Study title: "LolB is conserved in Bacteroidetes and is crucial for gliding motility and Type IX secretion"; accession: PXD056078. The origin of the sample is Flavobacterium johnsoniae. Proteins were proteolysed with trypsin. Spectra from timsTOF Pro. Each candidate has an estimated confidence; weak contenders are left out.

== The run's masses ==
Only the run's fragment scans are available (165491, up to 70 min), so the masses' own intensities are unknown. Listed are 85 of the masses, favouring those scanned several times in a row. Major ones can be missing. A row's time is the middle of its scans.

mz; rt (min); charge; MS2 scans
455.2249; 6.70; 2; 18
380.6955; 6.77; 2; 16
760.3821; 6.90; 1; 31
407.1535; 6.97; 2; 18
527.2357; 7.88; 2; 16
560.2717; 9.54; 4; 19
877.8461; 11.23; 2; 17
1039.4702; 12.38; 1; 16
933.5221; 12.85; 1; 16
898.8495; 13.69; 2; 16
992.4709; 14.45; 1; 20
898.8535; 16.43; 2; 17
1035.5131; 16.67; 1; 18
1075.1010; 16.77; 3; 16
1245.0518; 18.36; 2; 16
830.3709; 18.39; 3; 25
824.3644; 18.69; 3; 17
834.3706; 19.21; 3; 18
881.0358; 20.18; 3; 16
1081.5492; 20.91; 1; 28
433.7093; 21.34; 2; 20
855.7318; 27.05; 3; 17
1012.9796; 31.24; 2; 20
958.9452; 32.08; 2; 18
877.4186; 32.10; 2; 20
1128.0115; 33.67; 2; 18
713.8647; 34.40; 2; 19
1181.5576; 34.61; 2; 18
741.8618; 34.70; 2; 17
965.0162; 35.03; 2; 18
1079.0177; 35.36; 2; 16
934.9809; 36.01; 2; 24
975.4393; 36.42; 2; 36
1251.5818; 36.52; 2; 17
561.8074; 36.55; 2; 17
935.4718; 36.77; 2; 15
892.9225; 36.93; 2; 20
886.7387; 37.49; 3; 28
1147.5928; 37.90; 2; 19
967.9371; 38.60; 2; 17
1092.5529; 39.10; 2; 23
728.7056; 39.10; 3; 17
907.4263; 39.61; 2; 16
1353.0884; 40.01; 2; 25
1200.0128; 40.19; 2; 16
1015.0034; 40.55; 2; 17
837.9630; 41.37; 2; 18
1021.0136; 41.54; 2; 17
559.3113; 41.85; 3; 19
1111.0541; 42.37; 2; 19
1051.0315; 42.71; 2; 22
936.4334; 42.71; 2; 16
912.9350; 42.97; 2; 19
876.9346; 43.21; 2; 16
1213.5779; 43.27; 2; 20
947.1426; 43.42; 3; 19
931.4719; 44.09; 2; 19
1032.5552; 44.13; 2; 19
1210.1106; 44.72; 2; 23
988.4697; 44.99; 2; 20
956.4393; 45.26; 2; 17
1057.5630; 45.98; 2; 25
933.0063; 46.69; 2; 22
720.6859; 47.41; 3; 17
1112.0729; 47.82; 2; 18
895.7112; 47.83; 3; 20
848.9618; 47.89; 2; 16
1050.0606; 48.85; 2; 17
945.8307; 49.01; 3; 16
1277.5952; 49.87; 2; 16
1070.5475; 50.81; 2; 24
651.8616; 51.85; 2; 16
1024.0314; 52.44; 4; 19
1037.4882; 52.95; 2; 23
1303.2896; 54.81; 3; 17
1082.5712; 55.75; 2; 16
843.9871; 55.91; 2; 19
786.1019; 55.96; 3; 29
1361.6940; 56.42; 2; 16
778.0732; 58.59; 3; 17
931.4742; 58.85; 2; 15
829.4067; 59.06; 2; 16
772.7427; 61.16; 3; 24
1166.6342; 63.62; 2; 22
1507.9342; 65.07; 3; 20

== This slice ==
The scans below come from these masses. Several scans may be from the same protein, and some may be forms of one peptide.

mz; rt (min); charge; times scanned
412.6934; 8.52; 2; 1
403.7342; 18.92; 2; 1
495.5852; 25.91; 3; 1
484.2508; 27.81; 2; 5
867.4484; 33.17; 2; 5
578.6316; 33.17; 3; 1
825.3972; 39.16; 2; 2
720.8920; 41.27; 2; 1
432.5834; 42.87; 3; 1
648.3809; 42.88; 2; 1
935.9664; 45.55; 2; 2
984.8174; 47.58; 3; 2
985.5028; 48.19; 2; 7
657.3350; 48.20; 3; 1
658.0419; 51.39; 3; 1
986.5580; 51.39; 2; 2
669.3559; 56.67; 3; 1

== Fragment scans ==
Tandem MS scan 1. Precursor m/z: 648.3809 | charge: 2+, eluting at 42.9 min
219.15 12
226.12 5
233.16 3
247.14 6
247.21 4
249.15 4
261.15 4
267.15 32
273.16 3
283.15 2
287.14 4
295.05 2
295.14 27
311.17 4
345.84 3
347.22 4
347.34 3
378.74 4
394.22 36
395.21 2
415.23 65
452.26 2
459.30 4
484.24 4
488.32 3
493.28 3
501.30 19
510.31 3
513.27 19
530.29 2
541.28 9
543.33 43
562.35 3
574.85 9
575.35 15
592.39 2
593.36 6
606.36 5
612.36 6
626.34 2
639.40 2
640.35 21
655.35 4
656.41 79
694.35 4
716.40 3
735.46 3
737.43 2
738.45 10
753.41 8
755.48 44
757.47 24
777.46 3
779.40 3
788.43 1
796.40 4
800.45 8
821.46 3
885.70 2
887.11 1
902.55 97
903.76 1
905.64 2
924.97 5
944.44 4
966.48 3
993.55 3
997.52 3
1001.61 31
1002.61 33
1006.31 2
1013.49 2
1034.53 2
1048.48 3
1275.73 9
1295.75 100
Call: FFVFVLKPGNK
Estimated probability: 99%
From: Efflux transporter, RND family, MFP subunit (Fjoh_3228, A5FEW7)
Interpreted peaks: 247.14 (int FV), 261.15 (y2+), 267.15 (a2+), 295.14 (b2+), 394.22 (b3+), 415.23 (y4+), 459.30 (int VFVL), 493.28 (int FVFV), 501.30 (y9++), 541.28 (b4+), 543.33 (y5+), 574.85 (y10++), 612.36 (a5+), 640.35 (b5+), 656.41 (y6+), 738.45 (y7-NH3+), 755.48 (y7+), 902.55 (y8+), 1001.61 (y9+), 1002.61 (y9+ 13C), 1295.75 (p+)

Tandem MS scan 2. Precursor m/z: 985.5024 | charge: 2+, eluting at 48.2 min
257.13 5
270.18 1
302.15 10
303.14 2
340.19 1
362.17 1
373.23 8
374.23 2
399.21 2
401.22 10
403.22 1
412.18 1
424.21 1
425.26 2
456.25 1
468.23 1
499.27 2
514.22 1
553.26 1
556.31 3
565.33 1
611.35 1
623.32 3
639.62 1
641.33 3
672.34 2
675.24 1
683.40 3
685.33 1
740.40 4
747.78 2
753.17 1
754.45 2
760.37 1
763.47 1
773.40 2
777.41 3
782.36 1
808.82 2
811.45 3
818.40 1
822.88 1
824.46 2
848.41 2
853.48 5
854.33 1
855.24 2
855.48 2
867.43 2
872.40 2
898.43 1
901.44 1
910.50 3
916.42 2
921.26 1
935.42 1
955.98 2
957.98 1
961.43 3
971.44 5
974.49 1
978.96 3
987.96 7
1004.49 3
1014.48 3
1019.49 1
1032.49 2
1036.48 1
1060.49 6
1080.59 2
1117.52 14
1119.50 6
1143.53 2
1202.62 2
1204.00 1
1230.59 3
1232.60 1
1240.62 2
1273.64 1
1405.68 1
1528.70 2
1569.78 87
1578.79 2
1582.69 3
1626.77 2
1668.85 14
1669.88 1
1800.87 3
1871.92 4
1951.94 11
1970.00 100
Call: VAMVPIEIGGSSGTDYFVK
Estimated probability: 90%
From: Efflux transporter, RND family, MFP subunit (Fjoh_3228, A5FEW7)
Interpreted peaks: 302.15 (b3+), 340.19 (int PIE), 401.22 (b4+), 556.31 (y4+), 611.35 (b6+), 740.40 (b7+), 853.48 (b8+), 898.43 (y8-H2O+), 910.50 (b9+), 916.42 (y8+), 1060.49 (y10+), 1117.52 (y11+), 1230.59 (y12+), 1569.78 (y15+), 1668.85 (y16+), 1970.00 (p+)

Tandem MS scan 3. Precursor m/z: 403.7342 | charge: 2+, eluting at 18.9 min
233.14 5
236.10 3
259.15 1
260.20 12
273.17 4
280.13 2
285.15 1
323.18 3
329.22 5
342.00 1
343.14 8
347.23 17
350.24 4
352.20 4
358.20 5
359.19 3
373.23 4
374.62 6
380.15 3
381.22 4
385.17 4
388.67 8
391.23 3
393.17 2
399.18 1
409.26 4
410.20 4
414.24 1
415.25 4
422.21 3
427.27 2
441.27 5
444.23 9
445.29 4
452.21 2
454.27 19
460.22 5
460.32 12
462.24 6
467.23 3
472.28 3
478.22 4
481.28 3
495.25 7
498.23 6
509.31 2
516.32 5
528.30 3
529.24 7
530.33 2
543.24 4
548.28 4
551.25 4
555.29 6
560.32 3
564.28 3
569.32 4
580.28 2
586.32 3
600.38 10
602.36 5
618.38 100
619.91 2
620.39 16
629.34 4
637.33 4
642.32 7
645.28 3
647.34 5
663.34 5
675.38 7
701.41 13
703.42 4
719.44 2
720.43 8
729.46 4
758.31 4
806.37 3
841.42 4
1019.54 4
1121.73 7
Call: STGTISLK
Estimated probability: 95%
From: Efflux transporter, RND family, MFP subunit (Fjoh_3228, A5FEW7)
Interpreted peaks: 260.20 (y2+), 329.22 (y3-H2O+), 347.23 (y3+), 460.32 (y4+), 600.38 (y6-H2O+), 618.38 (y6+), 701.41 (y7-H2O+), 719.44 (y7+)

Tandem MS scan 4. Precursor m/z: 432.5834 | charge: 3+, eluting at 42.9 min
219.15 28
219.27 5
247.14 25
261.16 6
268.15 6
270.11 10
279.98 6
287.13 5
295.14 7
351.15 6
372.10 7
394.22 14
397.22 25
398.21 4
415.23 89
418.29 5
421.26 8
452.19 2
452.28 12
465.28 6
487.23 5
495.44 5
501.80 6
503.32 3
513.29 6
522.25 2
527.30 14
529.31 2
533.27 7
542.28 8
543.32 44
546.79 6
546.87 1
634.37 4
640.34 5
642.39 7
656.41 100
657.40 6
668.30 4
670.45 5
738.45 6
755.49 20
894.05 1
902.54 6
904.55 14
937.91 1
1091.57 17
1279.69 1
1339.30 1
The same neutral mass as scan 1, at another charge and at about the same time. The peaks in common include scan 1's b3+, b5+, y2+, y4+, y5+, y6+, y7+ and y8+.
Call: FFVFVLKPGNK
Estimated probability: 90%
From: Efflux transporter, RND family, MFP subunit (Fjoh_3228, A5FEW7)
Interpreted peaks: 219.15 (int FV-CO), 247.14 (int FV), 261.16 (y2+), 295.14 (b2+), 394.22 (b3+), 397.22 (y4-H2O+), 415.23 (y4+), 543.32 (y5+), 640.34 (b5+), 656.41 (y6+), 738.45 (y7-NH3+), 755.49 (y7+), 902.54 (y8+)

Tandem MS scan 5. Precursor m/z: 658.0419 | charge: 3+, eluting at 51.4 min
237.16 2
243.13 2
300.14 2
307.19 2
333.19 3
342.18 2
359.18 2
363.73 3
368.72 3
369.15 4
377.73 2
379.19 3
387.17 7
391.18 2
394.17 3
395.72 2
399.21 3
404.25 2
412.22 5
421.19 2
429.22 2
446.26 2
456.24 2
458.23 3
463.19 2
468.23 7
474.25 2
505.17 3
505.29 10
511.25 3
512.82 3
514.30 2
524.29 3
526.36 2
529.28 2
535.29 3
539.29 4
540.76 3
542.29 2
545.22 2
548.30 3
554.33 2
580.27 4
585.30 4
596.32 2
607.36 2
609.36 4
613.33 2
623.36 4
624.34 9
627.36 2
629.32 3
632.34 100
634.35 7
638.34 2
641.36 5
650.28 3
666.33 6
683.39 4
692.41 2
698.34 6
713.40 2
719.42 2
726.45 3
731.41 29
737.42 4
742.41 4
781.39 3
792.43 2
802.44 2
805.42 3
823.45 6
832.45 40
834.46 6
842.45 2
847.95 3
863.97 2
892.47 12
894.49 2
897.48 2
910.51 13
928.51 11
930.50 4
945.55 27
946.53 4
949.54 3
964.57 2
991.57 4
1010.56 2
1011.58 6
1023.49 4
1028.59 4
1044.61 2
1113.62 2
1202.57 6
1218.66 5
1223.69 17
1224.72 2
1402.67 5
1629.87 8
Call: VILNNSLSSVITVPMASVK
Estimated probability: 99%
From: Efflux transporter, RND family, MFP subunit (Fjoh_3228, A5FEW7)
Interpreted peaks: 342.18 (int LNN), 387.17 (int PMAS), 399.21 (int VPMA), 404.25 (y4+), 429.22 (int TVPM), 514.30 (y10-NH3++), 535.29 (y5+), 554.33 (b5+), 624.34 (b6-NH3+), 632.34 (y6+), 641.36 (b6+), 713.40 (y7-H2O+), 731.41 (y7+), 737.42 (b7-NH3+), 832.45 (y8+), 910.51 (b9-H2O+), 928.51 (b9+), 945.55 (y9+), 1010.56 (b10-NH3+), 1044.61 (y10+), 1113.62 (y11-H2O+), 1218.66 (y12+), 1223.69 (b12-H2O+), 1629.87 (y16-NH3+)

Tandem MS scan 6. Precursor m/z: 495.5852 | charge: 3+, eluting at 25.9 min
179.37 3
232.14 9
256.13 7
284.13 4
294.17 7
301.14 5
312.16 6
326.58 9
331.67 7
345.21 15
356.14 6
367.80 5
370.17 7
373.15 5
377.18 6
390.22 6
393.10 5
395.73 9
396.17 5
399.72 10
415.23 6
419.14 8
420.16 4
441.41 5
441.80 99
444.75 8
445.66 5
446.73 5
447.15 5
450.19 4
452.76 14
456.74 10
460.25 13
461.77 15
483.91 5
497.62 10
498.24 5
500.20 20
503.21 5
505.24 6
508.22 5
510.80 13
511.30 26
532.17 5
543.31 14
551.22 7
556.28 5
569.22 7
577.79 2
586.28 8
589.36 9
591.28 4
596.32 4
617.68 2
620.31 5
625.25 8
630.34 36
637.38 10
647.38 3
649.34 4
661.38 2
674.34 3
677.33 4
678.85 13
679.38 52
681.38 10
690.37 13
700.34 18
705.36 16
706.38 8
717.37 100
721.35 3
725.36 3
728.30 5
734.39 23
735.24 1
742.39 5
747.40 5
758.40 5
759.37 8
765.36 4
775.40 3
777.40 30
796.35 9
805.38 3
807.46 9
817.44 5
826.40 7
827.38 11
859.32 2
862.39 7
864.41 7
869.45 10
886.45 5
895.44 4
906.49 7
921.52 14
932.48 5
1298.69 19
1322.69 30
Call: EGDYVNKGQSLFK
Estimated probability: 60%
Runners-up: another sequence or form, probability 40%
From: Efflux transporter, RND family, MFP subunit (Fjoh_3228, A5FEW7), if the peptide is right
Interpreted peaks: 331.67 (y6-NH3++), 395.73 (y7-NH3++), 447.15 (b4-H2O+), 452.76 (y8-NH3++), 510.80 (y9++), 661.38 (y6-H2O+), 679.38 (y6+), 807.46 (y7+), 921.52 (y8+), 1298.69 (y11+)

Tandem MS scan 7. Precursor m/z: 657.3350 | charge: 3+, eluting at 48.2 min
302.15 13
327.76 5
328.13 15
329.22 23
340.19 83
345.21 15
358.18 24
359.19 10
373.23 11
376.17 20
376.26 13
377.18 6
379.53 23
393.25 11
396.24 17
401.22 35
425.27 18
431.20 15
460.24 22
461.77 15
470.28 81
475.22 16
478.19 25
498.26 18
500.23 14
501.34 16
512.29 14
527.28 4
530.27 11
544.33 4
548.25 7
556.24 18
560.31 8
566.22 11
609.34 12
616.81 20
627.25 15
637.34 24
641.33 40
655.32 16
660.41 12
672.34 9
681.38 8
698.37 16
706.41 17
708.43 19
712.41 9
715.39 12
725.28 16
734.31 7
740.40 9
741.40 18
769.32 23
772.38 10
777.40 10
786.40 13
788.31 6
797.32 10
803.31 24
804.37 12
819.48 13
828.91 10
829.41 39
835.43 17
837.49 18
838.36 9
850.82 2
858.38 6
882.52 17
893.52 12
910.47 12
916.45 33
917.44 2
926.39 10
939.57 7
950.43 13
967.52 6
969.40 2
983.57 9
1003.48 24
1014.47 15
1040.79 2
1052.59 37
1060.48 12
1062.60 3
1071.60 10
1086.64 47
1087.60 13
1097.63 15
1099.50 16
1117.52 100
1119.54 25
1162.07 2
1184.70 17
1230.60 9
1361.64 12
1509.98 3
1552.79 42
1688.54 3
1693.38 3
The same neutral mass as scan 2, at another charge and at about the same time. The peaks in common include that scan's b3+, b4+, b7+, y10+, y11+ and y12+.
Call: VAMVPIEIGGSSGTDYFVK
Estimated probability: 99%
From: Efflux transporter, RND family, MFP subunit (Fjoh_3228, A5FEW7)
Interpreted peaks: 302.15 (b3+), 393.25 (y3+), 401.22 (b4+), 740.40 (b7+), 772.38 (y6+), 829.41 (y7+), 916.45 (y8+), 967.52 (b10+), 1003.48 (y9+), 1060.48 (y10+), 1099.50 (y11-H2O+), 1117.52 (y11+), 1230.60 (y12+)

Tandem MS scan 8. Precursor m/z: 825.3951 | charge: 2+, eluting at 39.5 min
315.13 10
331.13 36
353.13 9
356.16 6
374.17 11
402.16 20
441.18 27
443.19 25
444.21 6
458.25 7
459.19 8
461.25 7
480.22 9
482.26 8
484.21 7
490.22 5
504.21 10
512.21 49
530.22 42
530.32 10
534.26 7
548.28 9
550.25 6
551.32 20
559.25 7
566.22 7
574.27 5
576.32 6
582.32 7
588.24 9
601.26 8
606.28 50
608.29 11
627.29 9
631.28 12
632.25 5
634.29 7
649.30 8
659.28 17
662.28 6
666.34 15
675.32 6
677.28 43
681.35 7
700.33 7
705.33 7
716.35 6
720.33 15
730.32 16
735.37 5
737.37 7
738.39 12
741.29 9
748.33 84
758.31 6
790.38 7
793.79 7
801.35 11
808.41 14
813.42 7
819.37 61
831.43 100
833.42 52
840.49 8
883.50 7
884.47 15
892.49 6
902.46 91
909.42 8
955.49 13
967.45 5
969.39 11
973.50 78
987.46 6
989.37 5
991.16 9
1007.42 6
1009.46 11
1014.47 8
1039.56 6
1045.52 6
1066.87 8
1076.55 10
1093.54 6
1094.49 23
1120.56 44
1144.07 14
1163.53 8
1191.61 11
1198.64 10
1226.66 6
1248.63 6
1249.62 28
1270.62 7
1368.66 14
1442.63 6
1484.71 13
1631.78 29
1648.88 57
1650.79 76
Call: SGADAGAFAAPKPEVDF
Estimated probability: 99%
From: Efflux transporter, RND family, MFP subunit (Fjoh_3228, A5FEW7)
Interpreted peaks: 315.13 (int GADA), 331.13 (b4+), 374.17 (a5+), 402.16 (b5+), 441.18 (b6-H2O+), 459.19 (b6+), 512.21 (b7-H2O+), 530.22 (b7+), 551.32 (int PKPEV), 606.28 (y5+), 627.29 (b14-NH3++), 649.30 (a8+), 659.28 (b8-H2O+), 666.34 (int PKPEVD), 677.28 (b8+), 716.35 (y6-H2O+), 720.33 (a9+), 730.32 (b9-H2O+), 748.33 (b9+), 801.35 (b10-H2O+), 813.42 (y7-H2O+), 819.37 (b10+), 831.43 (y7+), 902.46 (y8+), 955.49 (y9-H2O+), 973.50 (y9+), 1120.56 (y10+), 1191.61 (y11+), 1248.63 (y12+), 1270.62 (b14+), 1484.71 (b16+)

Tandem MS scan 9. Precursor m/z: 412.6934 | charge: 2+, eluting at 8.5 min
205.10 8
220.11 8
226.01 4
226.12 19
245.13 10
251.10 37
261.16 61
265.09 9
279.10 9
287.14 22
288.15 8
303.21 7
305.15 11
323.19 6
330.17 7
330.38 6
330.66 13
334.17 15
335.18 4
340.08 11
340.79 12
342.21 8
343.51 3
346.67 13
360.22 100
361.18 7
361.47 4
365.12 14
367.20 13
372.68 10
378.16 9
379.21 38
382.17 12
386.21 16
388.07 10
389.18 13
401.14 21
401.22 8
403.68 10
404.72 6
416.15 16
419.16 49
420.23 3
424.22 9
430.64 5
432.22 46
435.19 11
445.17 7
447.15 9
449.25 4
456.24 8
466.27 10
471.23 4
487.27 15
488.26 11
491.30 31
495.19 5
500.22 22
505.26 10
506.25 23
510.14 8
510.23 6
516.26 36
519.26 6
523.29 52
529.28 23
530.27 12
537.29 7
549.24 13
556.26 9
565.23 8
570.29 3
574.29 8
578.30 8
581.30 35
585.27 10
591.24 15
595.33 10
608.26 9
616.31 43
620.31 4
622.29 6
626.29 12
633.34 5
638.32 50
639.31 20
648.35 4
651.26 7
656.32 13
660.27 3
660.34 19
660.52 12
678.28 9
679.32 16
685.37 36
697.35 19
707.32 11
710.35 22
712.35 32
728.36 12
Call: EGDYVNK
Estimated probability: 65%
Runners-up: another sequence or form, probability 35%
From: Efflux transporter, RND family, MFP subunit (Fjoh_3228, A5FEW7), if the peptide is right
Interpreted peaks: 261.16 (y2+), 360.22 (y3+), 403.68 (p-H2O++), 435.19 (int GDYV), 447.15 (b4-H2O+), 506.25 (y4-NH3+), 523.29 (y4+), 620.31 (y5-H2O+), 638.32 (y5+), 660.27 (b6-H2O+), 678.28 (b6+)

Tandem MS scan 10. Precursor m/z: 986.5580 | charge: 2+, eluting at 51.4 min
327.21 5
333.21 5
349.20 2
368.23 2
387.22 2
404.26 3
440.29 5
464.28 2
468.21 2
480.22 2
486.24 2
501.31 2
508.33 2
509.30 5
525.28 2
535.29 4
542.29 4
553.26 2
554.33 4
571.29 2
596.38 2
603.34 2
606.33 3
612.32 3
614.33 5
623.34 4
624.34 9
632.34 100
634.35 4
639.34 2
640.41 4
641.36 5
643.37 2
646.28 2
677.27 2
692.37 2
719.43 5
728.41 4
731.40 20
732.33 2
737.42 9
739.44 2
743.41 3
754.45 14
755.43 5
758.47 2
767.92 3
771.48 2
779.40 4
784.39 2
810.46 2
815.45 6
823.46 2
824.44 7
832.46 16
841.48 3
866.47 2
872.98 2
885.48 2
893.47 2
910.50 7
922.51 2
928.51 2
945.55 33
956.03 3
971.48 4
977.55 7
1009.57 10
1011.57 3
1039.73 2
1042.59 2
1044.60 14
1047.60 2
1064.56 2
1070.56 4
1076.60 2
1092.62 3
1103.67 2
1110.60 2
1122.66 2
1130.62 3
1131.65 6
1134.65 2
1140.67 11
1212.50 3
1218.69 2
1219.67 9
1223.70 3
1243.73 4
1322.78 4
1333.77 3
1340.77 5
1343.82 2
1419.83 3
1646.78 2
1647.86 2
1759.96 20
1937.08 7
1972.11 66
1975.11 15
The same neutral mass as scan 5, at another charge and at about the same time. Recurring here: scan 5's b6+, b9+, y5+, y6+, y8+, y9+, y10+ and y12+.
Call: VILNNSLSSVITVPMASVK
Estimated probability: 99%
From: Efflux transporter, RND family, MFP subunit (Fjoh_3228, A5FEW7)
Interpreted peaks: 333.21 (y3+), 387.22 (y4-NH3+), 440.29 (b4+), 486.24 (int PMASV), 535.29 (y5+), 554.33 (b5+), 614.33 (y6-H2O+), 623.34 (b6-H2O+), 624.34 (b6-NH3+), 632.34 (y6+), 641.36 (b6+), 737.42 (b7-NH3+), 754.45 (b7+), 815.45 (y8-NH3+), 823.46 (b8-H2O+), 824.44 (b8-NH3+), 832.46 (y8+), 841.48 (b8+), 910.50 (b9-H2O+), 928.51 (b9+), 945.55 (y9+), 977.55 (p-H2O++), 1009.57 (b10-H2O+), 1044.60 (y10+), 1122.66 (b11-H2O+), 1131.65 (y11+), 1140.67 (b11+), 1218.69 (y12+), 1223.70 (b12-H2O+), 1322.78 (b13-H2O+), 1340.77 (b13+), 1419.83 (b14-H2O+), 1759.96 (y17+), 1972.11 (p+)

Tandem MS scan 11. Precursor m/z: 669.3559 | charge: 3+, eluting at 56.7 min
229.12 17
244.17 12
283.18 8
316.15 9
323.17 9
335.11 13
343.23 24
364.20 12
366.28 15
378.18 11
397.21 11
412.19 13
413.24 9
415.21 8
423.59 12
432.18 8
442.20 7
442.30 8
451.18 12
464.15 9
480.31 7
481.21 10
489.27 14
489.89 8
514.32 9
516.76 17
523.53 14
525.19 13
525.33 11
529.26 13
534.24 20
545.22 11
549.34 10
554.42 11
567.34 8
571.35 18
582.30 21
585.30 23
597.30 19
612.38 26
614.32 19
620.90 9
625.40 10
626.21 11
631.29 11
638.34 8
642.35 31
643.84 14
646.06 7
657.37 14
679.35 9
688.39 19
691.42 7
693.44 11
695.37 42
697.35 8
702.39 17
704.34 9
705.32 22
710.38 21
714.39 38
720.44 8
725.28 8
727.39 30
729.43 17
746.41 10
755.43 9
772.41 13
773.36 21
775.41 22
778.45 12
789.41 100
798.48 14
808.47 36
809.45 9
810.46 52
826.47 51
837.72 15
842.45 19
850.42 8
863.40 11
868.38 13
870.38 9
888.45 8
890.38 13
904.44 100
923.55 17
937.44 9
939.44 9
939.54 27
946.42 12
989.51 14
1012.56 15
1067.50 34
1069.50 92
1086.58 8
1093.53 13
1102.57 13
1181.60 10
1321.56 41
Call: IALNSIDVLYDSMEVVPK
Estimated probability: 99%
From: Efflux transporter, RND family, MFP subunit (Fjoh_3228, A5FEW7)
Interpreted peaks: 244.17 (y2+), 316.15 (int SID), 343.23 (y3+), 442.30 (y4+), 571.35 (y5+), 582.30 (y10-NH3++), 612.38 (b6+), 702.39 (y6+), 710.38 (b7-NH3+), 727.39 (b7+), 789.41 (y7+), 798.48 (a8+), 808.47 (b8-H2O+), 809.45 (b8-NH3+), 826.47 (b8+), 904.44 (y8+), 939.54 (b9+), 1067.50 (y9+)

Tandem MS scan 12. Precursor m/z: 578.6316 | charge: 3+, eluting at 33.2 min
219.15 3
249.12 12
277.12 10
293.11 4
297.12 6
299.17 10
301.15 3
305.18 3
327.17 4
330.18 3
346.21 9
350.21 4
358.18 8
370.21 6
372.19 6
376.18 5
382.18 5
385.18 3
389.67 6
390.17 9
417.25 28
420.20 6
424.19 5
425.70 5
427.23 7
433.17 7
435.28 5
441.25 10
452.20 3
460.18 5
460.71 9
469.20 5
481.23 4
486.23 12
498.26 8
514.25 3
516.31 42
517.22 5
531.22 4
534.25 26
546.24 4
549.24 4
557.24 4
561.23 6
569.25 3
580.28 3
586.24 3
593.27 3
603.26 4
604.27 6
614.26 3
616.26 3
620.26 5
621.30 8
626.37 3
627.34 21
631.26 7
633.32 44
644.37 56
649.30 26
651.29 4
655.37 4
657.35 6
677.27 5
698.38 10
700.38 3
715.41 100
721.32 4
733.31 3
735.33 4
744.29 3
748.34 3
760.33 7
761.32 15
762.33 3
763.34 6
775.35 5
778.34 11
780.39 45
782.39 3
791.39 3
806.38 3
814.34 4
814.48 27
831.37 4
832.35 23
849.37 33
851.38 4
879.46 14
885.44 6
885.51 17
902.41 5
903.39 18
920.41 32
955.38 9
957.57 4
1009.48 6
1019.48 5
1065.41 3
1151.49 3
Call: TAQANYEAAVAQVAQAK
Estimated probability: 99%
From: Efflux transporter, RND family, MFP subunit (Fjoh_3228, A5FEW7)
Interpreted peaks: 293.11 (int YE), 299.17 (int VAQ), 301.15 (b3+), 346.21 (y3+), 370.21 (int AVAQ), 372.19 (b4+), 385.18 (int AQAN), 417.25 (y4+), 469.20 (b5-NH3+), 486.23 (b5+), 516.31 (y5+), 621.30 (a6+), 627.34 (y6-NH3+), 644.37 (y6+), 649.30 (b6+), 698.38 (y7-NH3+), 715.41 (y7+), 760.33 (b7-H2O+), 761.32 (b7-NH3+), 778.34 (b7+), 814.48 (y8+), 831.37 (b8-H2O+), 832.35 (b8-NH3+), 849.37 (b8+), 885.51 (y9+), 902.41 (b9-H2O+), 903.39 (b9-NH3+), 920.41 (b9+), 1019.48 (b10+)

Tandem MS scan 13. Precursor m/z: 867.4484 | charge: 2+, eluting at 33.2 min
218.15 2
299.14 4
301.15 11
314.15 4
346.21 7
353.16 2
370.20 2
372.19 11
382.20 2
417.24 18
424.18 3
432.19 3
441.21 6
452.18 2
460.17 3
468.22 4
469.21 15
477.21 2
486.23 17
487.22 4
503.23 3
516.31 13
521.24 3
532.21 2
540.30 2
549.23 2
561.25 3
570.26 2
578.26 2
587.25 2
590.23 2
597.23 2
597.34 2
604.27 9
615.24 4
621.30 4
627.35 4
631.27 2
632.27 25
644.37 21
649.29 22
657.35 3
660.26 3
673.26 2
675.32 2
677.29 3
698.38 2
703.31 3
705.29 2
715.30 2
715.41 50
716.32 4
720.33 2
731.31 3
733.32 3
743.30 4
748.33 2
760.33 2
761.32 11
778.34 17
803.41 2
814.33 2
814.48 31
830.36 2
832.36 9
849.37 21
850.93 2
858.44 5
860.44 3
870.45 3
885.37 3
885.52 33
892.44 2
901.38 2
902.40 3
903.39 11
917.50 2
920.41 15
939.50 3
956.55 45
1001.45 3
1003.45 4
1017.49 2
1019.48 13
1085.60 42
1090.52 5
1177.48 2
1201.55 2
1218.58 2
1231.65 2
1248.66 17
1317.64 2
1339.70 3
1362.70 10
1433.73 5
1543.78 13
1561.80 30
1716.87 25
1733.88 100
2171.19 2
The same neutral mass as scan 12, at another charge and at about the same time. Recurring here: scan 12's b10+, y3+, y4+, y5+, y6+, y7+, y8+ and y9+.
Call: TAQANYEAAVAQVAQAK
Estimated probability: 99%
From: Efflux transporter, RND family, MFP subunit (Fjoh_3228, A5FEW7)
Interpreted peaks: 218.15 (y2+), 301.15 (b3+), 314.15 (int QAN), 346.21 (y3+), 372.19 (b4+), 417.24 (y4+), 468.22 (b5-H2O+), 469.21 (b5-NH3+), 477.21 (int QANY), 486.23 (b5+), 516.31 (y5+), 621.30 (a6+), 627.35 (y6-NH3+), 632.27 (b6-NH3+), 644.37 (y6+), 649.29 (b6+), 698.38 (y7-NH3+), 715.41 (y7+), 760.33 (b7-H2O+), 761.32 (b7-NH3+), 778.34 (b7+), 814.48 (y8+), 832.36 (b8-NH3+), 849.37 (b8+), 858.44 (p-H2O++), 885.52 (y9+), 902.40 (b9-H2O+), 903.39 (b9-NH3+), 920.41 (b9+), 956.55 (y10+), 1019.48 (b10+), 1085.60 (y11+), 1090.52 (b11+), 1201.55 (b12-NH3+), 1218.58 (b12+), 1231.65 (y12-NH3+), 1248.66 (y12+), 1317.64 (b13+), 1362.70 (y13+), 1433.73 (y14+), 1543.78 (y15-H2O+), 1561.80 (y15+), 1733.88 (p+)

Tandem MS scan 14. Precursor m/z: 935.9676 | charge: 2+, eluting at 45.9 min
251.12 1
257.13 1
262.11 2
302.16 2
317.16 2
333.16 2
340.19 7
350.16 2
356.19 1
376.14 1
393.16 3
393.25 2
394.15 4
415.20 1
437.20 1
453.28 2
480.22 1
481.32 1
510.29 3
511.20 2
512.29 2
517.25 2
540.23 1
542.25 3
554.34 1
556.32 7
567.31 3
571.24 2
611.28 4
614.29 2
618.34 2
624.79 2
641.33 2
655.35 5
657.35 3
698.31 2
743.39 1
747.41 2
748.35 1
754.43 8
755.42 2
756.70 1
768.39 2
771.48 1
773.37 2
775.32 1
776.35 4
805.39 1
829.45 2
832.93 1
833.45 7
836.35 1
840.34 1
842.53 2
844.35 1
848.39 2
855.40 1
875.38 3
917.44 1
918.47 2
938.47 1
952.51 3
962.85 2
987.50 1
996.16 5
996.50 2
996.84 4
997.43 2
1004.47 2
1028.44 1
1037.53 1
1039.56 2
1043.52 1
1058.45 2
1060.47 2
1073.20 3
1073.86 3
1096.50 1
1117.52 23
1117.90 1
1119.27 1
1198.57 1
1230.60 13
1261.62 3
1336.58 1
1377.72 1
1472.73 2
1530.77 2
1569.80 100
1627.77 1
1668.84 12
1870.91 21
Against scan 7, the neutral mass is about 99.06 Da lighter. Recurring here: that scan's y3+, y11+ and y12+. Moved by the same mass: scan 7's b4+ to 302.16 (b3+ here), b7+ to 641.33 (b6+ here).
Call: AMVPIEIGGSSGTDYFVK
Estimated probability: 90%
From: Efflux transporter, RND family, MFP subunit (Fjoh_3228, A5FEW7)
Interpreted peaks: 302.16 (b3+), 340.19 (int PIE), 393.25 (y3+), 510.29 (int PIEIG), 512.29 (b5+), 556.32 (y4+), 567.31 (int PIEIGG), 641.33 (b6+), 754.43 (b7+), 1117.52 (y11+), 1230.60 (y12+), 1472.73 (y14+), 1569.80 (y15+), 1668.84 (y16+)

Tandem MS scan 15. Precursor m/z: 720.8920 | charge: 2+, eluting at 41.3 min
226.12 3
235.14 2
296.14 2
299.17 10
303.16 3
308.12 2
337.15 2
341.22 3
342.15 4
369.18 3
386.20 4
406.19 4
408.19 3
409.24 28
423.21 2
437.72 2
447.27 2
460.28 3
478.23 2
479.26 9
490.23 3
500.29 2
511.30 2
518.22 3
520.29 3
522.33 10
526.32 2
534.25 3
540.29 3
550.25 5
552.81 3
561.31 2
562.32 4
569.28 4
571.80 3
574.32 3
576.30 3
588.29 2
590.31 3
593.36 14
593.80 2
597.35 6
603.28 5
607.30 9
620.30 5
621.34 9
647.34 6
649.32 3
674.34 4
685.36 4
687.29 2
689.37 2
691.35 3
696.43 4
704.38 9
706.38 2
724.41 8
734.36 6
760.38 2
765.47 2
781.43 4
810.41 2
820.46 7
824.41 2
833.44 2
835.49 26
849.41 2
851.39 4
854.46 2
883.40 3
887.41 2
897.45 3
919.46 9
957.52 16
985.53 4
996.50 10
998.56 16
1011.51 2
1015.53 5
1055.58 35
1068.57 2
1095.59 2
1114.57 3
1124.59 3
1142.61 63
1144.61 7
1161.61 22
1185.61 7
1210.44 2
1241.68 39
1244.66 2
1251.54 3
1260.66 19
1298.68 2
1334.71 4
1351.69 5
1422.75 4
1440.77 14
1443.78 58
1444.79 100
Call: AQVSGYLEAIYVK
Estimated probability: 99%
From: Efflux transporter, RND family, MFP subunit (Fjoh_3228, A5FEW7)
Interpreted peaks: 299.17 (b3+), 308.12 (int SGY), 369.18 (b4-NH3+), 386.20 (b4+), 409.24 (y3+), 522.33 (y4+), 571.80 (y10++), 593.36 (y5+), 621.34 (y11++), 685.36 (y12++), 835.49 (y7+), 919.46 (b9+), 998.56 (y8+), 1055.58 (y9+), 1124.59 (y10-H2O+), 1142.61 (y10+), 1241.68 (y11+)

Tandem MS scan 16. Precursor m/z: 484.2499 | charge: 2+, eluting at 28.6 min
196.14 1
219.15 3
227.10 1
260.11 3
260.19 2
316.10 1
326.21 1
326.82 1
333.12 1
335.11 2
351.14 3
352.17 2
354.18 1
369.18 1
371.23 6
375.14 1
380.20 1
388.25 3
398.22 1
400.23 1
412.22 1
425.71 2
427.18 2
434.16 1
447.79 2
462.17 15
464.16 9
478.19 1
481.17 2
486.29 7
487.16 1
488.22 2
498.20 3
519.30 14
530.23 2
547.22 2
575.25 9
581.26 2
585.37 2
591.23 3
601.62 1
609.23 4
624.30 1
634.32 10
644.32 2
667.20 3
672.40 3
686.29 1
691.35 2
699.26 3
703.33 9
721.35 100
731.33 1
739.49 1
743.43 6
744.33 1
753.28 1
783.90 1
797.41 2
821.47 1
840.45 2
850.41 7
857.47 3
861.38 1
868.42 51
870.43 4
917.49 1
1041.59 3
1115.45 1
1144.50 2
Call: VFSDMQLK
Estimated probability: 99%
From: Efflux transporter, RND family, MFP subunit (Fjoh_3228, A5FEW7)
Interpreted peaks: 219.15 (a2+), 260.11 (int MQ), 352.17 (y6-H2O++), 371.23 (y3-NH3+), 388.25 (y3+), 425.71 (y7-H2O++), 462.17 (int SDMQ), 519.30 (y4+), 634.32 (y5+), 721.35 (y6+), 850.41 (y7-H2O+), 868.42 (y7+)

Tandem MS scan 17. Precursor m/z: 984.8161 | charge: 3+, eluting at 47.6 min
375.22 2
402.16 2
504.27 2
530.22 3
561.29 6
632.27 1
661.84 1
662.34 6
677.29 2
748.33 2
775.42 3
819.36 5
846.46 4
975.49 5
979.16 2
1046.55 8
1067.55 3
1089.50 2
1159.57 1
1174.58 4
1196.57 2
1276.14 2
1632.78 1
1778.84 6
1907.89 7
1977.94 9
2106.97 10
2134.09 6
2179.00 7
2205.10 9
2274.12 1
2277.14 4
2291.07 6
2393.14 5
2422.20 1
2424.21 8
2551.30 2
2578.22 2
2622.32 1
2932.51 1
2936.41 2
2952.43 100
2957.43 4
Compared with scan 8, this peptide measures about 1302.65 Da heavier. Recurring here: scan 8's b5+, b7+, b8+, b9+ and b10+. Moved by the same mass: that scan's y7+ to 2134.09 (y19+ here), y8+ to 2205.10 (y20+ here), y12+ to 2551.30 (y24+ here).
Call: SGADAGAFAAPKPEVDFFQAEAITGEVEK
Estimated probability: 99%
From: Efflux transporter, RND family, MFP subunit (Fjoh_3228, A5FEW7)
Interpreted peaks: 402.16 (b5+), 504.27 (y4+), 530.22 (b7+), 561.29 (y5+), 662.34 (y6+), 677.29 (b8+), 748.33 (b9+), 775.42 (y7+), 819.36 (b10+), 846.46 (y8+), 975.49 (y9+), 979.16 (p-NH3+++), 1046.55 (y10+), 1067.55 (y19++), 1089.50 (b22++), 1174.58 (y11+), 1196.57 (b24++), 1276.14 (y24++), 1778.84 (b18+), 1977.94 (b20+), 2106.97 (b21+), 2134.09 (y19+), 2205.10 (y20+), 2291.07 (b23+), 2551.30 (y24+), 2578.22 (b26+), 2622.32 (y25+), 2952.43 (p+)

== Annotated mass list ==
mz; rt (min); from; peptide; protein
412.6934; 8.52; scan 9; EGDYVNK (uncertain); Efflux transporter, RND family, MFP subunit (A5FEW7), if the peptide is right
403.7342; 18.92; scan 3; STGTISLK; Efflux transporter, RND family, MFP subunit (A5FEW7)
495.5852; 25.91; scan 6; EGDYVNKGQSLFK (uncertain); Efflux transporter, RND family, MFP subunit (A5FEW7), if the peptide is right
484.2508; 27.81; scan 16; VFSDMQLK; Efflux transporter, RND family, MFP subunit (A5FEW7)
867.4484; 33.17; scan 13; TAQANYEAAVAQVAQAK; Efflux transporter, RND family, MFP subunit (A5FEW7)
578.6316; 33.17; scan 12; TAQANYEAAVAQVAQAK; Efflux transporter, RND family, MFP subunit (A5FEW7)
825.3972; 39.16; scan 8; SGADAGAFAAPKPEVDF; Efflux transporter, RND family, MFP subunit (A5FEW7)
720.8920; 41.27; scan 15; AQVSGYLEAIYVK; Efflux transporter, RND family, MFP subunit (A5FEW7)
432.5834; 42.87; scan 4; FFVFVLKPGNK; Efflux transporter, RND family, MFP subunit (A5FEW7)
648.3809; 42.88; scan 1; FFVFVLKPGNK; Efflux transporter, RND family, MFP subunit (A5FEW7)
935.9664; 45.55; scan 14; AMVPIEIGGSSGTDYFVK; Efflux transporter, RND family, MFP subunit (A5FEW7)
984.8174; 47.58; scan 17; SGADAGAFAAPKPEVDFFQAEAITGEVEK; Efflux transporter, RND family, MFP subunit (A5FEW7)
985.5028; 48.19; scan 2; VAMVPIEIGGSSGTDYFVK; Efflux transporter, RND family, MFP subunit (A5FEW7)
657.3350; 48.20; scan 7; VAMVPIEIGGSSGTDYFVK; Efflux transporter, RND family, MFP subunit (A5FEW7)
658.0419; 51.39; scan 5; VILNNSLSSVITVPMASVK; Efflux transporter, RND family, MFP subunit (A5FEW7)
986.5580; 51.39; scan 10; VILNNSLSSVITVPMASVK; Efflux transporter, RND family, MFP subunit (A5FEW7)
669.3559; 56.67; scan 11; IALNSIDVLYDSMEVVPK; Efflux transporter, RND family, MFP subunit (A5FEW7)

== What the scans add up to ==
- Scans 1, 2, 3, 4, 5, 7, 8, 10, 11, 12, 13, 14, 15, 16 and 17: 11 peptides of Efflux transporter, RND family, MFP subunit (Fjoh_3228, A5FEW7). These scans cover residues 30-58, 74-86, 141-165, 266-273, 291-309, 315-344 and 353-370 of its 378 residues. Scans 6 and 9 may belong here too.